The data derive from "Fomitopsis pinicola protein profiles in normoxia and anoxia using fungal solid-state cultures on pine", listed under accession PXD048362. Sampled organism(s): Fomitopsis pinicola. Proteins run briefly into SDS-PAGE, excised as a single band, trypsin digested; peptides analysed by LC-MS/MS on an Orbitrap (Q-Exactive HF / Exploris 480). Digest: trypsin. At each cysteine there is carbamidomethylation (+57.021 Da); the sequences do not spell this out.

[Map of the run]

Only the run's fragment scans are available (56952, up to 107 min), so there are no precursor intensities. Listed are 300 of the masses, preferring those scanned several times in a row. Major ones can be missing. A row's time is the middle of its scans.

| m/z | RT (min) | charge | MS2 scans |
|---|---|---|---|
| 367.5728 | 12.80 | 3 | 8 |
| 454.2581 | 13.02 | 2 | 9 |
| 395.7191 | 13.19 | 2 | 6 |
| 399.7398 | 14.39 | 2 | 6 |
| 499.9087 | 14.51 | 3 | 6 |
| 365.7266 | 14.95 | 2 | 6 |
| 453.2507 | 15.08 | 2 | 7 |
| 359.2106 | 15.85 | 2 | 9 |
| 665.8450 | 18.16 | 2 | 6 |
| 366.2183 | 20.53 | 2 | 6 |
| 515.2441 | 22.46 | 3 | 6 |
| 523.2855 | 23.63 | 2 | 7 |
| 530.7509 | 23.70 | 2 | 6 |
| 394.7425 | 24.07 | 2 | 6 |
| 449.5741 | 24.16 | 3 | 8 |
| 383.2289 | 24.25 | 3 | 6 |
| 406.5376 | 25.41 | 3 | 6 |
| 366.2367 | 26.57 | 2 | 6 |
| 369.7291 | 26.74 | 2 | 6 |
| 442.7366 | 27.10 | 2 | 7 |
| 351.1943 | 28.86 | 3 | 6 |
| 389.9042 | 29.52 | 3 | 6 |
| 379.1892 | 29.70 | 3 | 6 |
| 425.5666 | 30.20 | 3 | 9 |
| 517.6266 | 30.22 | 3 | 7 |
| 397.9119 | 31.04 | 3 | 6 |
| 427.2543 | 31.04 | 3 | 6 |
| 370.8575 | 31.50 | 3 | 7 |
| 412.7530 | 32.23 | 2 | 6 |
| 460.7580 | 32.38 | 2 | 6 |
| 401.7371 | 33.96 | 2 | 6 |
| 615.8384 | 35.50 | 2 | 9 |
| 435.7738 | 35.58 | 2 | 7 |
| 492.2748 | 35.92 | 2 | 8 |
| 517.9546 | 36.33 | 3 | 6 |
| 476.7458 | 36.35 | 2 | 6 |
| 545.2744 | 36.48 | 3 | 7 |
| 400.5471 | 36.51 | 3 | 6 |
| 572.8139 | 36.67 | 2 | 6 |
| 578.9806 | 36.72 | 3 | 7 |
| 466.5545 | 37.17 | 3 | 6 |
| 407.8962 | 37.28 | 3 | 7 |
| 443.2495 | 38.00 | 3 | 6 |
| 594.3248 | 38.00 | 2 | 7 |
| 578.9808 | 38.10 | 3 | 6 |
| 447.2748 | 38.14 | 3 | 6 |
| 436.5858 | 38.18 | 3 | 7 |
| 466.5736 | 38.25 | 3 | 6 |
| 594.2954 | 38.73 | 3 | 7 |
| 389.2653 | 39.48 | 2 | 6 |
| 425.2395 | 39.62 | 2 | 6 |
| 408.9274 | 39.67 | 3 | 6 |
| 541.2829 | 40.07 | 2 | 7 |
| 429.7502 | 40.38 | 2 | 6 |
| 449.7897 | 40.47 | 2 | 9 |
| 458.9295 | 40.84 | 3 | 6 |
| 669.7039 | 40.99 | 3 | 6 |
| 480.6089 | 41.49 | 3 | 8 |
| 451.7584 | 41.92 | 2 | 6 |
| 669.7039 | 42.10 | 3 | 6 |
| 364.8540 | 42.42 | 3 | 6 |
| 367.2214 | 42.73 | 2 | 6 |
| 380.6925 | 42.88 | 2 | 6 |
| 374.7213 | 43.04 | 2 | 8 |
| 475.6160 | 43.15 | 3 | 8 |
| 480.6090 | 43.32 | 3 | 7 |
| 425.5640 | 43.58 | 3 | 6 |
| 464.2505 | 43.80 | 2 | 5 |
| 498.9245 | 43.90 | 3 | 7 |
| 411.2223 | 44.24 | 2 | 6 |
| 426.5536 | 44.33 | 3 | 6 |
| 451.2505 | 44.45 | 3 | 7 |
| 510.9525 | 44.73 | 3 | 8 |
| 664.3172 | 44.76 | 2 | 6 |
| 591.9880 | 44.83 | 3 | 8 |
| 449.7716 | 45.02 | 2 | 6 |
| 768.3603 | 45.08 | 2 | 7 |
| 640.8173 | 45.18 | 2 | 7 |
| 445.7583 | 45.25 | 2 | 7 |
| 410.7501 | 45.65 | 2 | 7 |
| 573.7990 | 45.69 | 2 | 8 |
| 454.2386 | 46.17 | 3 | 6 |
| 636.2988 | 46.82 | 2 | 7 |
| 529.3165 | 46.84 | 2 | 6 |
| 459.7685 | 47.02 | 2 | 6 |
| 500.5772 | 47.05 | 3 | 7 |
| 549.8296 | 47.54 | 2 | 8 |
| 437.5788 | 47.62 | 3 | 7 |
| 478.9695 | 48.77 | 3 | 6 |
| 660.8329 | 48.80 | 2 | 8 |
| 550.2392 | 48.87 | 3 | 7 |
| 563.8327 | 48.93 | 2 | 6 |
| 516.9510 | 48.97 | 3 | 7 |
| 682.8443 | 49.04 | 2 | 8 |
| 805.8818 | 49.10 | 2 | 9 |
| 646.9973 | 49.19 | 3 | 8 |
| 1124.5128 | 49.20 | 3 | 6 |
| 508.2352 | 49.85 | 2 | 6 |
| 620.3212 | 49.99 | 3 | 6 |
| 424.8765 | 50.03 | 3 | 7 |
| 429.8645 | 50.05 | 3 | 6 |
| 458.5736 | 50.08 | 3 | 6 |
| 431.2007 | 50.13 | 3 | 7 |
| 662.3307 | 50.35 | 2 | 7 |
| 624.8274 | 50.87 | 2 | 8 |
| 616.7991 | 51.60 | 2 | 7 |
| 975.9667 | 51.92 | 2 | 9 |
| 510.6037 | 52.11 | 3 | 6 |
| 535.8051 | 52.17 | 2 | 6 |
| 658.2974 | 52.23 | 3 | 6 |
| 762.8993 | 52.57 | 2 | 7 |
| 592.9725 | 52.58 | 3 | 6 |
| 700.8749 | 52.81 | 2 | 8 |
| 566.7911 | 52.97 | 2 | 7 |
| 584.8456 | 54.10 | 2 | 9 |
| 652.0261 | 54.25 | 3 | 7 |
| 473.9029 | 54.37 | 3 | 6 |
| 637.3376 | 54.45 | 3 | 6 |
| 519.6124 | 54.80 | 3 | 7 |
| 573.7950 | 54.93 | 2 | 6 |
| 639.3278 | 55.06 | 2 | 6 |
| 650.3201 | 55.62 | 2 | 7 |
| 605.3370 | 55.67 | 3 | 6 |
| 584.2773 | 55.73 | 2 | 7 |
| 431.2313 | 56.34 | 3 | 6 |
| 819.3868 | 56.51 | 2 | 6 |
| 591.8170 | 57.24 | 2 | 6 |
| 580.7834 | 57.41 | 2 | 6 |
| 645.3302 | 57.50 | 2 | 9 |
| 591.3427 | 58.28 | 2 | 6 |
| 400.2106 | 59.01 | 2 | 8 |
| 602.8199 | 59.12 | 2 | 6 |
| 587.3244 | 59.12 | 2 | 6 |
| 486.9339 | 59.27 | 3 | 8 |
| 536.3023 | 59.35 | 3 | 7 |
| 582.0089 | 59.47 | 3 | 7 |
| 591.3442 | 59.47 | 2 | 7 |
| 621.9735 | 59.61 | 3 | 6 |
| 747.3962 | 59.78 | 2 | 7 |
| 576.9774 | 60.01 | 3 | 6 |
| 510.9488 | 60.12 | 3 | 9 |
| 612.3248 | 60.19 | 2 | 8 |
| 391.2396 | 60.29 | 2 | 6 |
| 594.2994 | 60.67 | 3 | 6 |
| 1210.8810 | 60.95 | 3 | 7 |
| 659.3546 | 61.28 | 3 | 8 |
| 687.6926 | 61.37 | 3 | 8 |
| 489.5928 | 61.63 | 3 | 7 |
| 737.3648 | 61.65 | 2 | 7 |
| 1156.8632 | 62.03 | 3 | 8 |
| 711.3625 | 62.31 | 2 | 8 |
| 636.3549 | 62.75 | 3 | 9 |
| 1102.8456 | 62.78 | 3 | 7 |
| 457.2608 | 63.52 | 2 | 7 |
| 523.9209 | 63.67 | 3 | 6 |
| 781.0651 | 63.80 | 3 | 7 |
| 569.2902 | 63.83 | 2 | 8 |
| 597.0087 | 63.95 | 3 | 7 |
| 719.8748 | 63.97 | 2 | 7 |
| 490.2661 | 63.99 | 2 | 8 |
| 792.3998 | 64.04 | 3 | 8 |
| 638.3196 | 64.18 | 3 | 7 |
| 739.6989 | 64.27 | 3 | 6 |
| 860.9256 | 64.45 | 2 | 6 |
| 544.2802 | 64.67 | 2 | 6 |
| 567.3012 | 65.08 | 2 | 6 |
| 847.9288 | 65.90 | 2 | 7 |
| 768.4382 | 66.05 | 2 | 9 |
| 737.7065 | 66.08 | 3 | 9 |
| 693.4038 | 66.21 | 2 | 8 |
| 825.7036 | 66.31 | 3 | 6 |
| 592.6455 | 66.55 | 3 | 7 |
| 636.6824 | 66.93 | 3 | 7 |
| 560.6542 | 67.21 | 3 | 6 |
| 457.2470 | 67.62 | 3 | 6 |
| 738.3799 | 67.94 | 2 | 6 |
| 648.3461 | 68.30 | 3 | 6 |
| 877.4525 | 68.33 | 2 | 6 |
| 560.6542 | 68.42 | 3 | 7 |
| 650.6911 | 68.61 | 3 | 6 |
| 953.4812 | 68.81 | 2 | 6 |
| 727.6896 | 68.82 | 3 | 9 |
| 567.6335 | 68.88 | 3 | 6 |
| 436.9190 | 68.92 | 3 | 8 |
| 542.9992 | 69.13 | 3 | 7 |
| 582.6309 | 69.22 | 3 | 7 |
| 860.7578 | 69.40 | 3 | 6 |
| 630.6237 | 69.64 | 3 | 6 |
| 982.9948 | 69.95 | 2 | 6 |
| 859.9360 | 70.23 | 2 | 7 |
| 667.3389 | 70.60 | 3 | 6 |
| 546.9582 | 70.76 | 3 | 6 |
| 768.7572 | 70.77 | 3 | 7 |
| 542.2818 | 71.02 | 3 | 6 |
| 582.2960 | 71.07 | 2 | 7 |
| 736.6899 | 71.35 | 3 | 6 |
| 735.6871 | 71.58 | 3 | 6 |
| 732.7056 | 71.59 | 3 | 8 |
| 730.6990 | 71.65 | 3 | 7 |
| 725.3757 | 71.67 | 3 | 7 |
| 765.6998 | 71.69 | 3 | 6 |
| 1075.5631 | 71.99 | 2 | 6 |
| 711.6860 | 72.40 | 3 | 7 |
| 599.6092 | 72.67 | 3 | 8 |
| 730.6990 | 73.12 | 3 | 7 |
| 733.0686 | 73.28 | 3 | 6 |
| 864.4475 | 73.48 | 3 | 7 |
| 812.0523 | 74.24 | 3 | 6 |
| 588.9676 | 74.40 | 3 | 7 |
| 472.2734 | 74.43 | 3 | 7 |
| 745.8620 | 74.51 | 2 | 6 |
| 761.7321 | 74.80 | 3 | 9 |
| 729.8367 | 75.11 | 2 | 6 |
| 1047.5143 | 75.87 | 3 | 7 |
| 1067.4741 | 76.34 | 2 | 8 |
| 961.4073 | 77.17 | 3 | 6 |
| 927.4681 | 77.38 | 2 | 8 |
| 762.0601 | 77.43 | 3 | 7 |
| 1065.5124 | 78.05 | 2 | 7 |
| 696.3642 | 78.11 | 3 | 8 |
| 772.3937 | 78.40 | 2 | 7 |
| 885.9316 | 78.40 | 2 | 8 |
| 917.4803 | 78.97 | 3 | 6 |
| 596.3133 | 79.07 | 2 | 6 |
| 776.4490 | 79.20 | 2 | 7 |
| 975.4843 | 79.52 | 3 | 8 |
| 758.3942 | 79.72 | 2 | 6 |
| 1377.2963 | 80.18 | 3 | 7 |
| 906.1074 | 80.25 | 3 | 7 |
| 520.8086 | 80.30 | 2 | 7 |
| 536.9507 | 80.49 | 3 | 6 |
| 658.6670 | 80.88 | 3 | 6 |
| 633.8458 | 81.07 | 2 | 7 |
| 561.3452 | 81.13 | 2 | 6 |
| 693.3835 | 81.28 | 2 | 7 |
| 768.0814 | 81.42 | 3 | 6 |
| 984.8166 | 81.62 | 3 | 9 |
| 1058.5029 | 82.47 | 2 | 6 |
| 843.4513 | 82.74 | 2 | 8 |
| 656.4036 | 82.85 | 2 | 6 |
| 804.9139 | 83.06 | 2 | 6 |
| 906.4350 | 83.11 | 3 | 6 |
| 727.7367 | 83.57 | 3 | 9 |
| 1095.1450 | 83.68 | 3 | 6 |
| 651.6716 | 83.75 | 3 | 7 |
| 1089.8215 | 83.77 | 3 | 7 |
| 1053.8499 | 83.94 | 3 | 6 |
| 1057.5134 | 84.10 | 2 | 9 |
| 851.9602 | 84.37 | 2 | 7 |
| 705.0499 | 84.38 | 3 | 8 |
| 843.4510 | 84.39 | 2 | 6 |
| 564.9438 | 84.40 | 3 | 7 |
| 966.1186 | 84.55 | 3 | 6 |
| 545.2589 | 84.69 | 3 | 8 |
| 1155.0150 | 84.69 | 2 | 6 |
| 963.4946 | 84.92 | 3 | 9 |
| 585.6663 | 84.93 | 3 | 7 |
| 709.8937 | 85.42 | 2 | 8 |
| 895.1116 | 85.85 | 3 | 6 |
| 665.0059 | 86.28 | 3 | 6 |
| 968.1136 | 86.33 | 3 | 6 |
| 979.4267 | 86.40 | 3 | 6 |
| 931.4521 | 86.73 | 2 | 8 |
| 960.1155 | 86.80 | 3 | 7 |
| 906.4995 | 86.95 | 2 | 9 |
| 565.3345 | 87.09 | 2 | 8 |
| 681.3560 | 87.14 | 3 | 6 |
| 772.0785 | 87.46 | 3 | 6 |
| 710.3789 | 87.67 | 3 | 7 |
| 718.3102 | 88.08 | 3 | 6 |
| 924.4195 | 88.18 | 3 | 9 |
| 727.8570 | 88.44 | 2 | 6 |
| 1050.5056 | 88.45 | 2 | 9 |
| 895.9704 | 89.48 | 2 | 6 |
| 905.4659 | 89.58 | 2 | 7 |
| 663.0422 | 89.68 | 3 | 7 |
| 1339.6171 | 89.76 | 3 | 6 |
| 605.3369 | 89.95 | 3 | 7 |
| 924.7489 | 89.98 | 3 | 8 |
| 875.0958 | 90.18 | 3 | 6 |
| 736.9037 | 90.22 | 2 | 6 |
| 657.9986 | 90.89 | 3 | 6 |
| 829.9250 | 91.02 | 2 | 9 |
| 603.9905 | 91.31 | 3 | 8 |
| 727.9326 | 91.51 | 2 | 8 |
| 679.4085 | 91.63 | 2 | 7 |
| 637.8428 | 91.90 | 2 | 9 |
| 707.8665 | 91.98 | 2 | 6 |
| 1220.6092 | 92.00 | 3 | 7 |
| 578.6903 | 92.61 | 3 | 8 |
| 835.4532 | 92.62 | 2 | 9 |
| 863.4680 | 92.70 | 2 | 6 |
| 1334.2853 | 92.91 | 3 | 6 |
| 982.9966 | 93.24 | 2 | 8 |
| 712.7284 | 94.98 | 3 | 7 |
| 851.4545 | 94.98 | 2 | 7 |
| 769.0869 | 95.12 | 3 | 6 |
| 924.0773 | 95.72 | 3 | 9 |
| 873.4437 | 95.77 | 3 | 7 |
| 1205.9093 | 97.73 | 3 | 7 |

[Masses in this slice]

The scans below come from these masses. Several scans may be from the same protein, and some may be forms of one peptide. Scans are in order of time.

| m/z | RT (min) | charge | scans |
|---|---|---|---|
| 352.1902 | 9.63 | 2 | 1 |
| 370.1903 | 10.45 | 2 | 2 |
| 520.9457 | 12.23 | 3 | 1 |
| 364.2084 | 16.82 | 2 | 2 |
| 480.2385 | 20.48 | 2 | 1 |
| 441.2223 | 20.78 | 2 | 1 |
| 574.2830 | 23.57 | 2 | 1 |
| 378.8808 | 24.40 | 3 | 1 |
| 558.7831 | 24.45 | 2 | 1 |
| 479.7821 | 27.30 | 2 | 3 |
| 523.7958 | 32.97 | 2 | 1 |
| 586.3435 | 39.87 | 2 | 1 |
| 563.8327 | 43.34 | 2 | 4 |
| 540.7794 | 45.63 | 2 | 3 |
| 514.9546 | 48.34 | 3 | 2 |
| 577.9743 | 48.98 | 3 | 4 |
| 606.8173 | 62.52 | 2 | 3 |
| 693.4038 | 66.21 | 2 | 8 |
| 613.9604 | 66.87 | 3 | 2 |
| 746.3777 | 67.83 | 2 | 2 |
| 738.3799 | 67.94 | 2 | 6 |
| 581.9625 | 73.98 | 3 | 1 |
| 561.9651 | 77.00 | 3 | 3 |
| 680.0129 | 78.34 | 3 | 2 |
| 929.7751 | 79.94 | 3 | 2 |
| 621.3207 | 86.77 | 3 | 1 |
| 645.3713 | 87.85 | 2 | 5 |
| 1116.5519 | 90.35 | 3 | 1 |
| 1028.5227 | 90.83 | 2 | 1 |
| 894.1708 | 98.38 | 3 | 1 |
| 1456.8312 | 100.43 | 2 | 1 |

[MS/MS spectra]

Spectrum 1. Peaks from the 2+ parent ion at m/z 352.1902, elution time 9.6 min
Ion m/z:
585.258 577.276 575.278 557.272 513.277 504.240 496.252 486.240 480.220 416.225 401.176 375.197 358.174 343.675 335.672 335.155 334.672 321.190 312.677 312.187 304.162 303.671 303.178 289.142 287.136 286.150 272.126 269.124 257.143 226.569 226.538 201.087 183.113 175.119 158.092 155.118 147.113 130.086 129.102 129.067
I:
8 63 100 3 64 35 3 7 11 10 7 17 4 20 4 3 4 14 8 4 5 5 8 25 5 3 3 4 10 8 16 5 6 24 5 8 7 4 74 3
Marked peaks:
147.113  y1
504.240  y5
575.278  y6
557.272  b6
129.102  y1-H2O
130.086  y1-NH3
486.240  y5-H2O
183.113  b2-NH3
343.675  parent-NH3^2
Proposed peptides:
1. KADGGQK, 85%
2. something unlisted, 15%

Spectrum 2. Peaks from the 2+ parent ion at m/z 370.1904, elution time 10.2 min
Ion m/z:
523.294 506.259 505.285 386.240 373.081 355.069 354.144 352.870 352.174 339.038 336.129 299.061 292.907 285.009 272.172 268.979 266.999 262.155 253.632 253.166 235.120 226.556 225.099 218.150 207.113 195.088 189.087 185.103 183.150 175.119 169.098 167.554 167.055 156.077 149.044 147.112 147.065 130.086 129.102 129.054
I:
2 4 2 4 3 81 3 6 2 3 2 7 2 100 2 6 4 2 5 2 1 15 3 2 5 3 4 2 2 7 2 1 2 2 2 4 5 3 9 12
Marked peaks:
147.112  y1
218.150  y2
386.240  y4
523.294  y5
262.155  y5^2
354.144  b3
129.102  y1-H2O
130.086  y1-NH3
336.129  b3-H2O
189.087  a2
Proposed peptides:
1. SEHPAAK, 90%

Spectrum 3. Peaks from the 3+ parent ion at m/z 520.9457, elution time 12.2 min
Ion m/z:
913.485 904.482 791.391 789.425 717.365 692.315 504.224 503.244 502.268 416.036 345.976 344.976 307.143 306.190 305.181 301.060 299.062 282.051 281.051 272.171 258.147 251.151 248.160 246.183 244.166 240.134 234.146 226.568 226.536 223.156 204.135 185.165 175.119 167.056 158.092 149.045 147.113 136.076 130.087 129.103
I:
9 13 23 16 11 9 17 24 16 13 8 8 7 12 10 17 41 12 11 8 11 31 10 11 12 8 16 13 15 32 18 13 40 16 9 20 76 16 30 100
Marked peaks:
147.113  y1
234.146  y2
717.365  y6
129.103  y1-H2O
130.087  y1-NH3
185.165  a2
Proposed peptides:
1. IVKETTTAPDRDSK, 60%
2. something unlisted, 40%

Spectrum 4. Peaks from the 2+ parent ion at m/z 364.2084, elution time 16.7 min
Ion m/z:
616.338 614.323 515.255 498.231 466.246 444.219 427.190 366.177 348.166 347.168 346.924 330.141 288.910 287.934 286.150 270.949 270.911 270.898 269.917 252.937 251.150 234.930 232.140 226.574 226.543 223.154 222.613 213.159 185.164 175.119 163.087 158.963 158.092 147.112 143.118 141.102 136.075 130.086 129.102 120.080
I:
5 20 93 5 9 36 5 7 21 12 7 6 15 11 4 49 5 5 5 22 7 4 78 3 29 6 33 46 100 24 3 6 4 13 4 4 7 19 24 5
Marked peaks:
175.119  y1
232.140  y2
347.168  y3
444.219  y4
222.613  y4^2
515.255  y5
614.323  y6
213.159  b2
158.092  y1-NH3
330.141  y3-NH3
427.190  y4-NH3
498.231  y5-NH3
185.164  a2
Proposed peptides:
1. LVAPDGR, 99%

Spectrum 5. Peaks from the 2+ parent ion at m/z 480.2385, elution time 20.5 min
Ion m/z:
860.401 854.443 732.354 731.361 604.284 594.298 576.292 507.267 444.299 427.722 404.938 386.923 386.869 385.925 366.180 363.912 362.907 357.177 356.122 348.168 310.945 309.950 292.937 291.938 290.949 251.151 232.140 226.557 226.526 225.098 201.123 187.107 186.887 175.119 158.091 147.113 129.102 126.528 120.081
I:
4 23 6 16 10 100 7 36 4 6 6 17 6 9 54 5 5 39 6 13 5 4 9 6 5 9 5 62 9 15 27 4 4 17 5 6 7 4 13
Marked peaks:
175.119  y1
232.140  y2
507.267  y5
594.298  y6
731.361  y7
366.180  b3
158.091  y1-NH3
576.292  y6-H2O
357.177  y7-H2O^2
348.168  b3-H2O
201.123  a2
225.098  int HS
251.151  int LH
120.081  immonium F
Proposed peptides:
1. DLHSGAFGR, 99%

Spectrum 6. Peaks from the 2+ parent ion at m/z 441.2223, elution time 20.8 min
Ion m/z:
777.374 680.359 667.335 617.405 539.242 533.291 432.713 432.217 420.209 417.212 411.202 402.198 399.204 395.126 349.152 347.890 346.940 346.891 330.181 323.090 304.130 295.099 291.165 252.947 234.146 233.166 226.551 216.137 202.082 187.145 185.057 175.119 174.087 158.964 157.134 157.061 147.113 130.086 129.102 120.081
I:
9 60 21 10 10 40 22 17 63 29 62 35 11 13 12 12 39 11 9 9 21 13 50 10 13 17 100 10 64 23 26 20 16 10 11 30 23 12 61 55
Marked peaks:
147.113  y1
234.146  y2
291.165  y3
420.209  y4
533.291  y5
680.359  y6
202.082  b2
349.152  b3
129.102  y1-H2O
130.086  y1-NH3
216.137  y2-H2O
402.198  y4-H2O
777.374  y7-NH3
185.057  b2-NH3
174.087  a2
432.217  parent-H2O^2
432.713  parent-NH3^2
120.081  immonium F
Proposed peptides:
1. SNFIEGSK, 99%

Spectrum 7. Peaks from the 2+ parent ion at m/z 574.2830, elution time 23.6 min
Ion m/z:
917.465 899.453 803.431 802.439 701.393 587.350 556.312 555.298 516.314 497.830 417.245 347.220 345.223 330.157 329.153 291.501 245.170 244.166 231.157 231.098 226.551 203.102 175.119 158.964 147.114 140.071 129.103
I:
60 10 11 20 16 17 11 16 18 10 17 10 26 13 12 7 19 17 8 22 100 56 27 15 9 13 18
Marked peaks:
175.119  y1
417.245  y3
516.314  y4
587.350  y5
701.393  y6
802.439  y7
917.465  y8
231.098  b2
899.453  y8-H2O
203.102  a2
Proposed peptides:
1. TEDTNAVLER, 99%

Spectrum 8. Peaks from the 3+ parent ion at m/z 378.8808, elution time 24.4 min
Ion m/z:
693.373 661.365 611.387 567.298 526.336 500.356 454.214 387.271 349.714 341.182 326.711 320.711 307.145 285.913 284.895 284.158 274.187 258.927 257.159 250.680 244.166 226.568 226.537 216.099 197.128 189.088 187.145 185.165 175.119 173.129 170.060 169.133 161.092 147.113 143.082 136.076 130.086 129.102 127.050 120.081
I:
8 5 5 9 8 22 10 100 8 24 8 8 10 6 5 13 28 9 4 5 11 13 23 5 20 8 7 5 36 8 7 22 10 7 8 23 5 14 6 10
Marked peaks:
175.119  y1
274.187  y2
387.271  y3
500.356  y4
250.680  y4^2
216.099  b2
257.159  y2-NH3
611.387  y5-NH3
136.076  immonium Y
Proposed peptides:
1. QSYQQLLVR, 90%

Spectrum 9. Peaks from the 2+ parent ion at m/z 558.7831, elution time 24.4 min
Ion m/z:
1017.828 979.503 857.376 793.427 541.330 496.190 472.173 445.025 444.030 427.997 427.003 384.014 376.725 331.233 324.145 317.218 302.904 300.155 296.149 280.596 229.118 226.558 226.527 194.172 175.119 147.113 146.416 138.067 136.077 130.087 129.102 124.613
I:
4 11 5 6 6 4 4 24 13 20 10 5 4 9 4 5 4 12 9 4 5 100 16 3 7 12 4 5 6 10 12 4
Marked peaks:
147.113  y1
317.218  y3
793.427  y7
979.503  y8
324.145  b2
857.376  b7
129.102  y1-H2O
130.087  y1-NH3
296.149  a2
136.077  immonium Y
Proposed peptides:
1. HWNYQAGIK, 99%

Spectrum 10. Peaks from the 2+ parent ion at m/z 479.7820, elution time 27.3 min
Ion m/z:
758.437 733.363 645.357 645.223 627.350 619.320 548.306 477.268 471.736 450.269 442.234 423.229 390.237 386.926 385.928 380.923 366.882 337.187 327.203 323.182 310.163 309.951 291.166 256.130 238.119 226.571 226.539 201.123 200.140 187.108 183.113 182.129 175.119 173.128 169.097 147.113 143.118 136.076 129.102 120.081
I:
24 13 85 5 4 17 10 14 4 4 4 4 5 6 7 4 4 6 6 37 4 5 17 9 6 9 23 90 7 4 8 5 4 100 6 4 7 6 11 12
Marked peaks:
147.113  y1
291.166  y3
390.237  y4
477.268  y5
548.306  y6
645.357  y7
323.182  y7^2
758.437  y8
201.123  b2
129.102  y1-H2O
187.108  y2-NH3
627.350  y7-H2O
183.113  b2-H2O
173.128  a2
169.097  int PA
238.119  int PAS-H2O
256.130  int PAS
Proposed peptides:
1. TVIPASVSGK, 99%

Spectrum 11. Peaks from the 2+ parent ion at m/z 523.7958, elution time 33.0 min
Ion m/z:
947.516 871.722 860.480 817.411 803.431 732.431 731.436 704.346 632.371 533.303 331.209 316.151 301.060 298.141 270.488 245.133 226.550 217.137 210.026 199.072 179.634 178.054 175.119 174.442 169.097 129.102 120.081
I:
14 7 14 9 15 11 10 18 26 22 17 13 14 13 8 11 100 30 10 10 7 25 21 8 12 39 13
Marked peaks:
175.119  y1
533.303  y5
632.371  y6
731.436  y7
860.480  y8
947.516  y9
316.151  b3
169.097  b2-H2O
298.141  b3-H2O
Proposed peptides:
1. VSEVVSTLGR, 99%

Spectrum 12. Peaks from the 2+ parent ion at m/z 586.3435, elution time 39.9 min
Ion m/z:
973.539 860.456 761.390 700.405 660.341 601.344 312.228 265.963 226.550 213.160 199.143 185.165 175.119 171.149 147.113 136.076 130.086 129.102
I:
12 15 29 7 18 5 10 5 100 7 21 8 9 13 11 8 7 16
Marked peaks:
175.119  y1
660.341  y8
761.390  y9
860.456  y10
973.539  y11
199.143  b2
312.228  b3
171.149  a2
185.165  int VL-CO
213.160  int VL
Proposed peptides:
1. VVLVTGGGSGIGR, 90%

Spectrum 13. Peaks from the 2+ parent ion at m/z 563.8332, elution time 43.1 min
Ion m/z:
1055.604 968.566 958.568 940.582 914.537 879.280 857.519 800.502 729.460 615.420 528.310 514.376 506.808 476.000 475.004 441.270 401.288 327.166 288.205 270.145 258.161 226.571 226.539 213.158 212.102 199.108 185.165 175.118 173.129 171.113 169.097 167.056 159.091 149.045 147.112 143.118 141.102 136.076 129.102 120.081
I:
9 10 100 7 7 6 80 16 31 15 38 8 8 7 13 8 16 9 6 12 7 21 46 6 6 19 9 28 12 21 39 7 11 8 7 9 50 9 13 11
Marked peaks:
175.118  y1
288.205  y2
401.288  y3
514.376  y4
615.420  y5
729.460  y6
800.502  y7
857.519  y8
958.568  y9
1055.604  y10
528.310  y10^2
169.097  b2
270.145  b3
327.166  b4
141.102  a2
171.113  int PT-CO
199.108  int PT
Proposed peptides:
1. APTGANTILLR, 99%

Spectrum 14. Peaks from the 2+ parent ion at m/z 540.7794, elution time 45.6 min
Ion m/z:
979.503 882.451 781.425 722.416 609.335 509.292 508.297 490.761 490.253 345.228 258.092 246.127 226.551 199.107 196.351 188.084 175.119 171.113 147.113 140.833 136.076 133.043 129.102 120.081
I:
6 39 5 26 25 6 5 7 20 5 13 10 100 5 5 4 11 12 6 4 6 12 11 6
Marked peaks:
175.119  y1
345.228  y3
609.335  y5
722.416  y6
882.451  y7
979.503  y8
490.253  y8^2
199.107  b2
171.113  a2
258.092  int PC
133.043  immonium C(cam)
136.076  immonium Y
Proposed peptides:
1. TPCLTYGLR, 50%
2. TPCITYGLR, 50%
Mass alone cannot separate the I and L versions.

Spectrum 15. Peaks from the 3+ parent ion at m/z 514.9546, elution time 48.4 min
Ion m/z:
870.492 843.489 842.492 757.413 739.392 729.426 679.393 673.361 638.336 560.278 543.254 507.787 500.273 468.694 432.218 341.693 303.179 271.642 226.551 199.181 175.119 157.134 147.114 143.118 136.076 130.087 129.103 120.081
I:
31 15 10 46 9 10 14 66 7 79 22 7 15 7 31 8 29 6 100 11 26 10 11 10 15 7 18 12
Marked peaks:
175.119  y1
303.179  y2
432.218  y3
560.278  y4
673.361  y5
500.273  b4
757.413  b7
870.492  b8
543.254  y4-NH3
271.642  y4-H2O^2
341.693  b6-H2O^2
739.392  b7-H2O
Proposed peptides:
1. KLEELSGIIQEQR, 99%

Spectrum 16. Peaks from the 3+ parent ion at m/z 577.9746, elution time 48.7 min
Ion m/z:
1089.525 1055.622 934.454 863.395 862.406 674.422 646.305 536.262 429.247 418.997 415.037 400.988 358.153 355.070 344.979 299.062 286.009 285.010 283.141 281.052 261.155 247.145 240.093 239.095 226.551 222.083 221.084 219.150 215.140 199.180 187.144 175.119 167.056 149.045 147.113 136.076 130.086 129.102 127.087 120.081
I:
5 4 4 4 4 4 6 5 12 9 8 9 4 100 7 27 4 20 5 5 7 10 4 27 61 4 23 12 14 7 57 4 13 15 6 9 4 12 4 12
Marked peaks:
147.113  y1
261.155  y2
429.247  y4
934.454  y8
536.262  y9^2
646.305  y11^2
215.140  b2
129.102  y1-H2O
130.086  y1-NH3
187.144  a2
283.141  int PAN
358.153  int YGH
136.076  immonium Y
Proposed peptides:
1. TILIYGHYDVQPANK, 99%

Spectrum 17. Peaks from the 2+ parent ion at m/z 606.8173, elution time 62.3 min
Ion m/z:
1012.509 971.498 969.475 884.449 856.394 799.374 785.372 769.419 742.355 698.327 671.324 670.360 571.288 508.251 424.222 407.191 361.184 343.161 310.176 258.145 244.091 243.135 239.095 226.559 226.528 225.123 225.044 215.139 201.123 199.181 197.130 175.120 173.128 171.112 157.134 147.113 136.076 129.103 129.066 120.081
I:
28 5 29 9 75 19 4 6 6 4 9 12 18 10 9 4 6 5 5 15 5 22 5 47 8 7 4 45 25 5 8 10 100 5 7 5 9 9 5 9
Marked peaks:
147.113  y1
310.176  y2
424.222  y3
571.288  y4
670.360  y5
769.419  y6
884.449  y7
1012.509  y9
201.123  b2
258.145  b3
129.103  y1-H2O
407.191  y3-NH3
173.128  a2
129.066  int GA
171.112  int LG
244.091  int GAD
343.161  int GADV
120.081  immonium F
136.076  immonium Y
Proposed peptides:
1. SLGADVVFNYK, 99%
Likely co-fragmented peptide: ELIGGAYFGER (2+), giving y1 175.120, b2 243.135, y3 361.184, y4 508.251, y6 742.355, y7 799.374, y8 856.394, y9 969.475

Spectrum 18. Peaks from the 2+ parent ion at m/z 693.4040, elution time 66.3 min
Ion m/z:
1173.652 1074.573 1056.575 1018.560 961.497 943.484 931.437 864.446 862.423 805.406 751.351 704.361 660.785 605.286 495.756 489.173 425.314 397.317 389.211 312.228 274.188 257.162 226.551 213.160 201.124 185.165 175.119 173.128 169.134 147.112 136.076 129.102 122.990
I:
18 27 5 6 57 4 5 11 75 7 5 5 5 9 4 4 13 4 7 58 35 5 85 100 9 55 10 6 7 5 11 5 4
Marked peaks:
175.119  y1
274.188  y2
389.211  y3
605.286  y5
704.361  y6
805.406  y7
862.423  y8
961.497  y9
1074.573  y10
1173.652  y11
213.160  b2
312.228  b3
425.314  b4
257.162  y2-NH3
943.484  y9-H2O
1056.575  y10-H2O
185.165  a2
397.317  a4
173.128  int TV-CO
201.124  int TV
Proposed peptides:
1. VIVIVGTVTDDVR, 99%

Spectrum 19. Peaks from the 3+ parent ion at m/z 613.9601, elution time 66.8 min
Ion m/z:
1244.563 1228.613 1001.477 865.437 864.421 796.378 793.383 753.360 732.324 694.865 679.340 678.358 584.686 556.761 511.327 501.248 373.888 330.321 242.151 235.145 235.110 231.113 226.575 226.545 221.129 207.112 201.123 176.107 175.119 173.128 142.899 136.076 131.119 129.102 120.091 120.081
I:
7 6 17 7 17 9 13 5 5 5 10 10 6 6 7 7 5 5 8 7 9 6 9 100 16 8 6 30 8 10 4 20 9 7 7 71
Marked peaks:
175.119  y1
678.358  y5
793.383  y6
864.421  y7
1001.477  y8
501.248  y8^2
1244.563  y10
796.378  y13^2
556.761  y9-NH3^2
231.113  b2-H2O
221.129  a2
207.112  int SF-CO
235.110  int SF
242.151  int IQ
120.081  immonium F
Proposed peptides:
1. FTSFIDQHADDFIQR, 99%

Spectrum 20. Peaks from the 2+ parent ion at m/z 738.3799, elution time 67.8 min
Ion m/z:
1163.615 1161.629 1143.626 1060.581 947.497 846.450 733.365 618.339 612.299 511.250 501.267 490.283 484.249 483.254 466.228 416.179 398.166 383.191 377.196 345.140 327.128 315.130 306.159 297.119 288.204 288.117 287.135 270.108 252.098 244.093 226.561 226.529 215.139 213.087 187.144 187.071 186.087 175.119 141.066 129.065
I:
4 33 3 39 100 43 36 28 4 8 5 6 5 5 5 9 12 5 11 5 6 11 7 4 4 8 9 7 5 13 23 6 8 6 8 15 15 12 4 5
Marked peaks:
175.119  y1
306.159  y2
377.196  y3
490.283  y4
618.339  y5
733.365  y6
846.450  y7
947.497  y8
1060.581  y9
1161.629  y10
129.065  b2
186.087  b3
315.130  b4
416.179  b5
1143.626  y10-H2O
297.119  b4-H2O
398.166  b5-H2O
511.250  b6-H2O
612.299  b7-H2O
287.135  a4
187.071  int GE
187.144  int TL-CO
215.139  int TL
244.093  int DQ
270.108  int GET-H2O
288.117  int GET
345.140  int GGET
Proposed peptides:
1. AGGETLTLDQLAMR, 99%

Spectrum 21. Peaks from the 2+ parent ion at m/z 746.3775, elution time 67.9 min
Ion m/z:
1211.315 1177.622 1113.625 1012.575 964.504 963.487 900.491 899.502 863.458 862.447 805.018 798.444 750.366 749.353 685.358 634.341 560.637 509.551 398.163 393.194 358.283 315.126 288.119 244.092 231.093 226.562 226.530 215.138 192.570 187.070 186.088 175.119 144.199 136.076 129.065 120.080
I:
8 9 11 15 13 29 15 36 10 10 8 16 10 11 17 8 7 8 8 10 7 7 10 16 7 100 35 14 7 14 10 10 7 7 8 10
Against scan 20, this peptide measures about 16.00 Da heavier. Shared peaks include that scan's b2, b3, b4 and y1. Moved by the same mass: scan 20's y3 to 393.194, y5 to 634.341, y6 to 749.353, y7 to 862.447, y8 to 963.487.
Marked peaks:
175.119  y1
393.194  y3
634.341  y5
749.353  y6
862.447  y7
963.487  y8
1177.622  y10
129.065  b2
186.088  b3
315.126  b4
685.358  y6-CH4SO
798.444  y7-CH4SO
1012.575  y9-CH4SO
1113.625  y10-CH4SO
398.163  b5-H2O
244.092  int GGE
288.119  int GET
863.458  y7 M+1
Proposed peptides:
1. AGGETLTLDQLAM(+15.99)R, 99%

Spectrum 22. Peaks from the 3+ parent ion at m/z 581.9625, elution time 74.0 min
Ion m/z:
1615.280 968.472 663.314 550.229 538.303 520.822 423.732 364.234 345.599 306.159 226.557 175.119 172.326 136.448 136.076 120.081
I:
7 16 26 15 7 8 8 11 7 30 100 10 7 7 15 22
Marked peaks:
175.119  y1
306.159  y2
550.229  y4
663.314  y5
364.234  b3
120.081  immonium F
Proposed peptides:
1. LIHPSTGFDIIEDMR, 90%

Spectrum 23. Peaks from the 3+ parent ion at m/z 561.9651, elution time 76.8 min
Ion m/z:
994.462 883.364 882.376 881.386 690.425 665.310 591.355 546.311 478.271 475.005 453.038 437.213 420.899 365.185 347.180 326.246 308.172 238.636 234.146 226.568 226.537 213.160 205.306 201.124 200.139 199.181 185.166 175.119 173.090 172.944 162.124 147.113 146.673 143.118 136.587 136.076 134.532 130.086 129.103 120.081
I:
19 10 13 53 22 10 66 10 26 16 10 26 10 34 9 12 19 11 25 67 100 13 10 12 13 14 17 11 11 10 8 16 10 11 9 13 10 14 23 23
Marked peaks:
147.113  y1
234.146  y2
365.185  y3
478.271  y4
591.355  y5
690.425  y6
308.172  b3
437.213  b4
665.310  b6
881.386  b8
994.462  b9
129.103  y1-H2O
130.086  y1-NH3
347.180  y3-H2O
143.118  a2
185.166  int LV-CO
213.160  int LV
326.246  int LVI
Proposed peptides:
1. AVHEPMTDLVILMSK, 99%

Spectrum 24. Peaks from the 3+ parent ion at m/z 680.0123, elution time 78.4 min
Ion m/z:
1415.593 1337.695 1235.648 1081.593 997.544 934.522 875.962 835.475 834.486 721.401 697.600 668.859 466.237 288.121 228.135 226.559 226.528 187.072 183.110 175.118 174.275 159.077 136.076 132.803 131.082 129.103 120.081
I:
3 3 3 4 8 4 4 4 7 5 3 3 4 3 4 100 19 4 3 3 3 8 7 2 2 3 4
Marked peaks:
175.118  y1
466.237  y4
721.401  y7
834.486  y8
997.544  y9
1235.648  y11
668.859  y12^2
875.962  y16^2
159.077  b2
288.121  b3
131.082  a2
136.076  immonium Y
Proposed peptides:
1. TGEAETITTHYLAALGAYR, 99%

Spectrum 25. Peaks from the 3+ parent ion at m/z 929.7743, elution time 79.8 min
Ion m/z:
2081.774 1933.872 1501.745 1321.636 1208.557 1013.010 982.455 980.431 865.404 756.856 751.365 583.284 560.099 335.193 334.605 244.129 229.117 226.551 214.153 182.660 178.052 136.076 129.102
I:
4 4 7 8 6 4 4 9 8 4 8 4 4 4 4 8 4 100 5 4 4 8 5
Marked peaks: -
Proposed peptides: no peptide assigned

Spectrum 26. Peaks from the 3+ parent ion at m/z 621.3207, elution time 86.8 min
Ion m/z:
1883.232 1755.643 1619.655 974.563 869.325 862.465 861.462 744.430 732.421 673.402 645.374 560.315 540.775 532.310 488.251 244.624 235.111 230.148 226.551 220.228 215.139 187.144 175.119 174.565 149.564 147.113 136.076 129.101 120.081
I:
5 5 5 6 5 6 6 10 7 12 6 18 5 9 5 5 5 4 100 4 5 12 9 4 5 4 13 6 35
Marked peaks:
147.113  y1
532.310  y5
732.421  y7
861.462  y8
974.563  y9
129.101  y1-H2O
230.148  y2-H2O
862.465  y8 M+1
Proposed peptides:
1. MGSWLQGQLESLGVQTK, 90%

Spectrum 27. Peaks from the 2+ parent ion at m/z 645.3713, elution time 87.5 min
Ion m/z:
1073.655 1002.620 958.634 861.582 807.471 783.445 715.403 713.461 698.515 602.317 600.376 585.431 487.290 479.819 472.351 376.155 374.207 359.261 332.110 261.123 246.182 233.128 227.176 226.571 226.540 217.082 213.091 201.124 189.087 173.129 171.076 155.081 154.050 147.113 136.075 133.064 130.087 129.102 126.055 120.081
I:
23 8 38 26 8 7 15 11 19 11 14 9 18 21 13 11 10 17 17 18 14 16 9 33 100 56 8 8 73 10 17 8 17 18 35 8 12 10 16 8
Marked peaks:
147.113  y1
246.182  y2
359.261  y3
472.351  y4
585.431  y5
698.515  y6
861.582  y7
958.634  y8
479.819  y8^2
1073.655  y9
217.082  b2
332.110  b3
129.102  y1-H2O
130.087  y1-NH3
189.087  a2
227.176  int LL
233.128  int PY-CO
261.123  int PY
374.207  int PYL
487.290  int PYLL
600.376  int PYLLL
713.461  int PYLLLL
136.075  immonium Y
Proposed peptides:
1. SEDPYLLLLVK, 99%

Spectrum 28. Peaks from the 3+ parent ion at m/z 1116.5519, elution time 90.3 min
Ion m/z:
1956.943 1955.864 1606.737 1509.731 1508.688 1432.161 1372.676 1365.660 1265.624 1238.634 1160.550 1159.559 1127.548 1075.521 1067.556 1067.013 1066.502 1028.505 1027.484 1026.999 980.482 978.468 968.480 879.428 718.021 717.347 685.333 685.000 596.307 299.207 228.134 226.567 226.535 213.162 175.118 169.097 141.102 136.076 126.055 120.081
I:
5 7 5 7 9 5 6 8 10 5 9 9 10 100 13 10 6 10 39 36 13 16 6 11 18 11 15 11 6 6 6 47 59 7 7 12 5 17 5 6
Marked peaks: -
Proposed peptides: not identified

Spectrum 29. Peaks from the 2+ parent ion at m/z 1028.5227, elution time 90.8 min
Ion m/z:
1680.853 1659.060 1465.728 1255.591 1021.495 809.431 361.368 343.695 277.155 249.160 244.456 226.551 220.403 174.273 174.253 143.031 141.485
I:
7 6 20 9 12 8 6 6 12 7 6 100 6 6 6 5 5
Marked peaks:
809.431  y7
1021.495  y9
1255.591  y11
1465.728  y13
1680.853  y15
277.155  b2
249.160  a2
Proposed peptides:
1. YIVNTPLSFPDYISAEAR, 90%

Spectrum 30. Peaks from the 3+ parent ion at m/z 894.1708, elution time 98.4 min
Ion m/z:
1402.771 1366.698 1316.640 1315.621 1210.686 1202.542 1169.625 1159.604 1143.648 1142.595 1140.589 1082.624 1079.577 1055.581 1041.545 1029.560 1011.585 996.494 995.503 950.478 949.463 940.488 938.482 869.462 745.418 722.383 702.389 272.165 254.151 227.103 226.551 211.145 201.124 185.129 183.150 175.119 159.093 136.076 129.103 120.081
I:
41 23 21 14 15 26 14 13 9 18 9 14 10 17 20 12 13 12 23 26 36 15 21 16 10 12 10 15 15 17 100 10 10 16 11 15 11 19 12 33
Marked peaks:
1011.585  y8
1082.624  y9
1210.686  y10
129.103  y1-H2O
120.081  immonium F
136.076  immonium Y
Proposed peptides:
1. LVPPQTPEAVEPLVQAYLLAEFKK, 60%
2. something unlisted, 40%

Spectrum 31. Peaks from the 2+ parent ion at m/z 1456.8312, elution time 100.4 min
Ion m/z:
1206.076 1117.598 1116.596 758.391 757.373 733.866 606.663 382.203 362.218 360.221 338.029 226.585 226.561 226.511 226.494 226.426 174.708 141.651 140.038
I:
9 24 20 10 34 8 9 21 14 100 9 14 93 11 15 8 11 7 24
Marked peaks: -
Proposed peptides: unidentified

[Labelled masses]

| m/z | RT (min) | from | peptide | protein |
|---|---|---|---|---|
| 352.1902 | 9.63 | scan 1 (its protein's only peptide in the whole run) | KADGGQK | 2-(3-amino-3-carboxypropyl)histidine synthase subunit 1 (S8EK97) (rests on one peptide) |
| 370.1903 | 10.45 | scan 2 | SEHPAAK | Enoyl reductase (ER) domain-containing protein (S8DLP2) |
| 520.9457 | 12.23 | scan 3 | IVKETTTAPDRDSK (uncertain) | Large ribosomal subunit protein uL15/eL18 domain-containing protein (S8FY46), if the peptide is right |
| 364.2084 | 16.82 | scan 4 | LVAPDGR | Peptidase M20 dimerisation domain-containing protein (S8EL29) |
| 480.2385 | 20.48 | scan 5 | DLHSGAFGR | Peptidase M20 dimerisation domain-containing protein (S8EL29) |
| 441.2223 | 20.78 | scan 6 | SNFIEGSK | Peptidase M20 dimerisation domain-containing protein (S8EL29) |
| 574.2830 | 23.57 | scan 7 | TEDTNAVLER | Enoyl reductase (ER) domain-containing protein (S8DLP2) |
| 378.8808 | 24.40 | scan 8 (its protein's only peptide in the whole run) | QSYQQLLVR | Peptidase C14 caspase domain-containing protein (S8DTK4) (rests on one peptide) |
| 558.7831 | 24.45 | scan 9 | HWNYQAGIK | Peptidase M20 dimerisation domain-containing protein (S8EL29) |
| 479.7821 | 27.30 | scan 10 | TVIPASVSGK | Peptidase M20 dimerisation domain-containing protein (S8EL29) |
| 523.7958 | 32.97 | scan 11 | VSEVVSTLGR | NAD-binding protein (S8DWG4) |
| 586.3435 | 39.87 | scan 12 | VVLVTGGGSGIGR | NAD-binding protein (S8DWG4) |
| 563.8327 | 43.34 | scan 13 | APTGANTILLR | Large ribosomal subunit protein uL15/eL18 domain-containing protein (S8FY46) |
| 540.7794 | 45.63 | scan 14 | TPCLTYGLR (I or L uncertain) | Peptidase M20 dimerisation domain-containing protein (S8EL29) |
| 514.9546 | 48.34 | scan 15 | KLEELSGIIQEQR | 60S ribosomal protein L36 (S8G045) |
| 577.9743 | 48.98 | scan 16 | TILIYGHYDVQPANK | Peptidase M20 dimerisation domain-containing protein (S8EL29) |
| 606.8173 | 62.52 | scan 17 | SLGADVVFNYK | Enoyl reductase (ER) domain-containing protein (S8DLP2) |
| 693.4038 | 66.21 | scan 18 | VIVIVGTVTDDVR | Large ribosomal subunit protein uL15/eL18 domain-containing protein (S8FY46) |
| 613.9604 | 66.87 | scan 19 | FTSFIDQHADDFIQR | Peptidase M20 dimerisation domain-containing protein (S8EL29) |
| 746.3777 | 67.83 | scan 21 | AGGETLTLDQLAM(+15.99)R | Large ribosomal subunit protein uL15/eL18 domain-containing protein (S8FY46) |
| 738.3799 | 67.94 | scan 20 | AGGETLTLDQLAMR | Large ribosomal subunit protein uL15/eL18 domain-containing protein (S8FY46) |
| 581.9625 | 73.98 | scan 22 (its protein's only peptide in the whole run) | LIHPSTGFDIIEDMR | Uncharacterized protein (S8F1T7) (rests on one peptide) |
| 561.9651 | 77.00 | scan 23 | AVHEPMTDLVILMSK | Peptidase M20 dimerisation domain-containing protein (S8EL29) |
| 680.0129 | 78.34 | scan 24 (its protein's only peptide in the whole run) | TGEAETITTHYLAALGAYR | ER lumen protein-retaining receptor (A0A165QLV9) (rests on one peptide) |
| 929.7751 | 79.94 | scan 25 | no label | - |
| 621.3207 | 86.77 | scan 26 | MGSWLQGQLESLGVQTK | Peptidase M20 dimerisation domain-containing protein (S8EL29) |
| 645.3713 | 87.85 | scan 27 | SEDPYLLLLVK | Large ribosomal subunit protein uL15/eL18 domain-containing protein (S8FY46) |
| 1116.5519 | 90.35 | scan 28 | no label | - |
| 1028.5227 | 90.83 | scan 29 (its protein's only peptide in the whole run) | YIVNTPLSFPDYISAEAR | Non-specific serine/threonine protein kinase (S8E7E1) (rests on one peptide) |
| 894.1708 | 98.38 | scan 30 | LVPPQTPEAVEPLVQAYLLAEFKK (uncertain) | Peptidase M20 dimerisation domain-containing protein (S8EL29), if the peptide is right |
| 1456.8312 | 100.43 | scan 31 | no label | - |

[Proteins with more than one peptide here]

- Scans 2, 7 and 17: 3 peptides of Enoyl reductase (ER) domain-containing protein (FOMPIDRAFT_1134389, S8DLP2, Fomitopsis schrenkii). These scans cover residues 92-98 and 206-226 of its 350 residues.
- Scans 4, 5, 6, 9, 10, 14, 16, 19, 23 and 26: 10 peptides of Peptidase M20 dimerisation domain-containing protein (FOMPIDRAFT_1021435, S8EL29, Fomitopsis schrenkii). These scans cover residues 7-21, 44-60, 92-106, 208-216, 231-261, 335-344, 396-404 and 459-466 of its 480 residues. Scan 30 may belong here too.
- Scans 11 and 12: 2 peptides of NAD-binding protein (FOMPIDRAFT_92574, S8DWG4, Fomitopsis schrenkii). These scans cover residues 9-21 and 73-82 of its 251 residues.
- Scans 13, 18, 20, 21 and 27: 4 peptides of Large ribosomal subunit protein uL15/eL18 domain-containing protein (FOMPIDRAFT_1022488, S8FY46, Fomitopsis schrenkii). These scans cover residues 20-30, 80-92 and 117-141 of its 186 residues. Scan 3 may belong here too.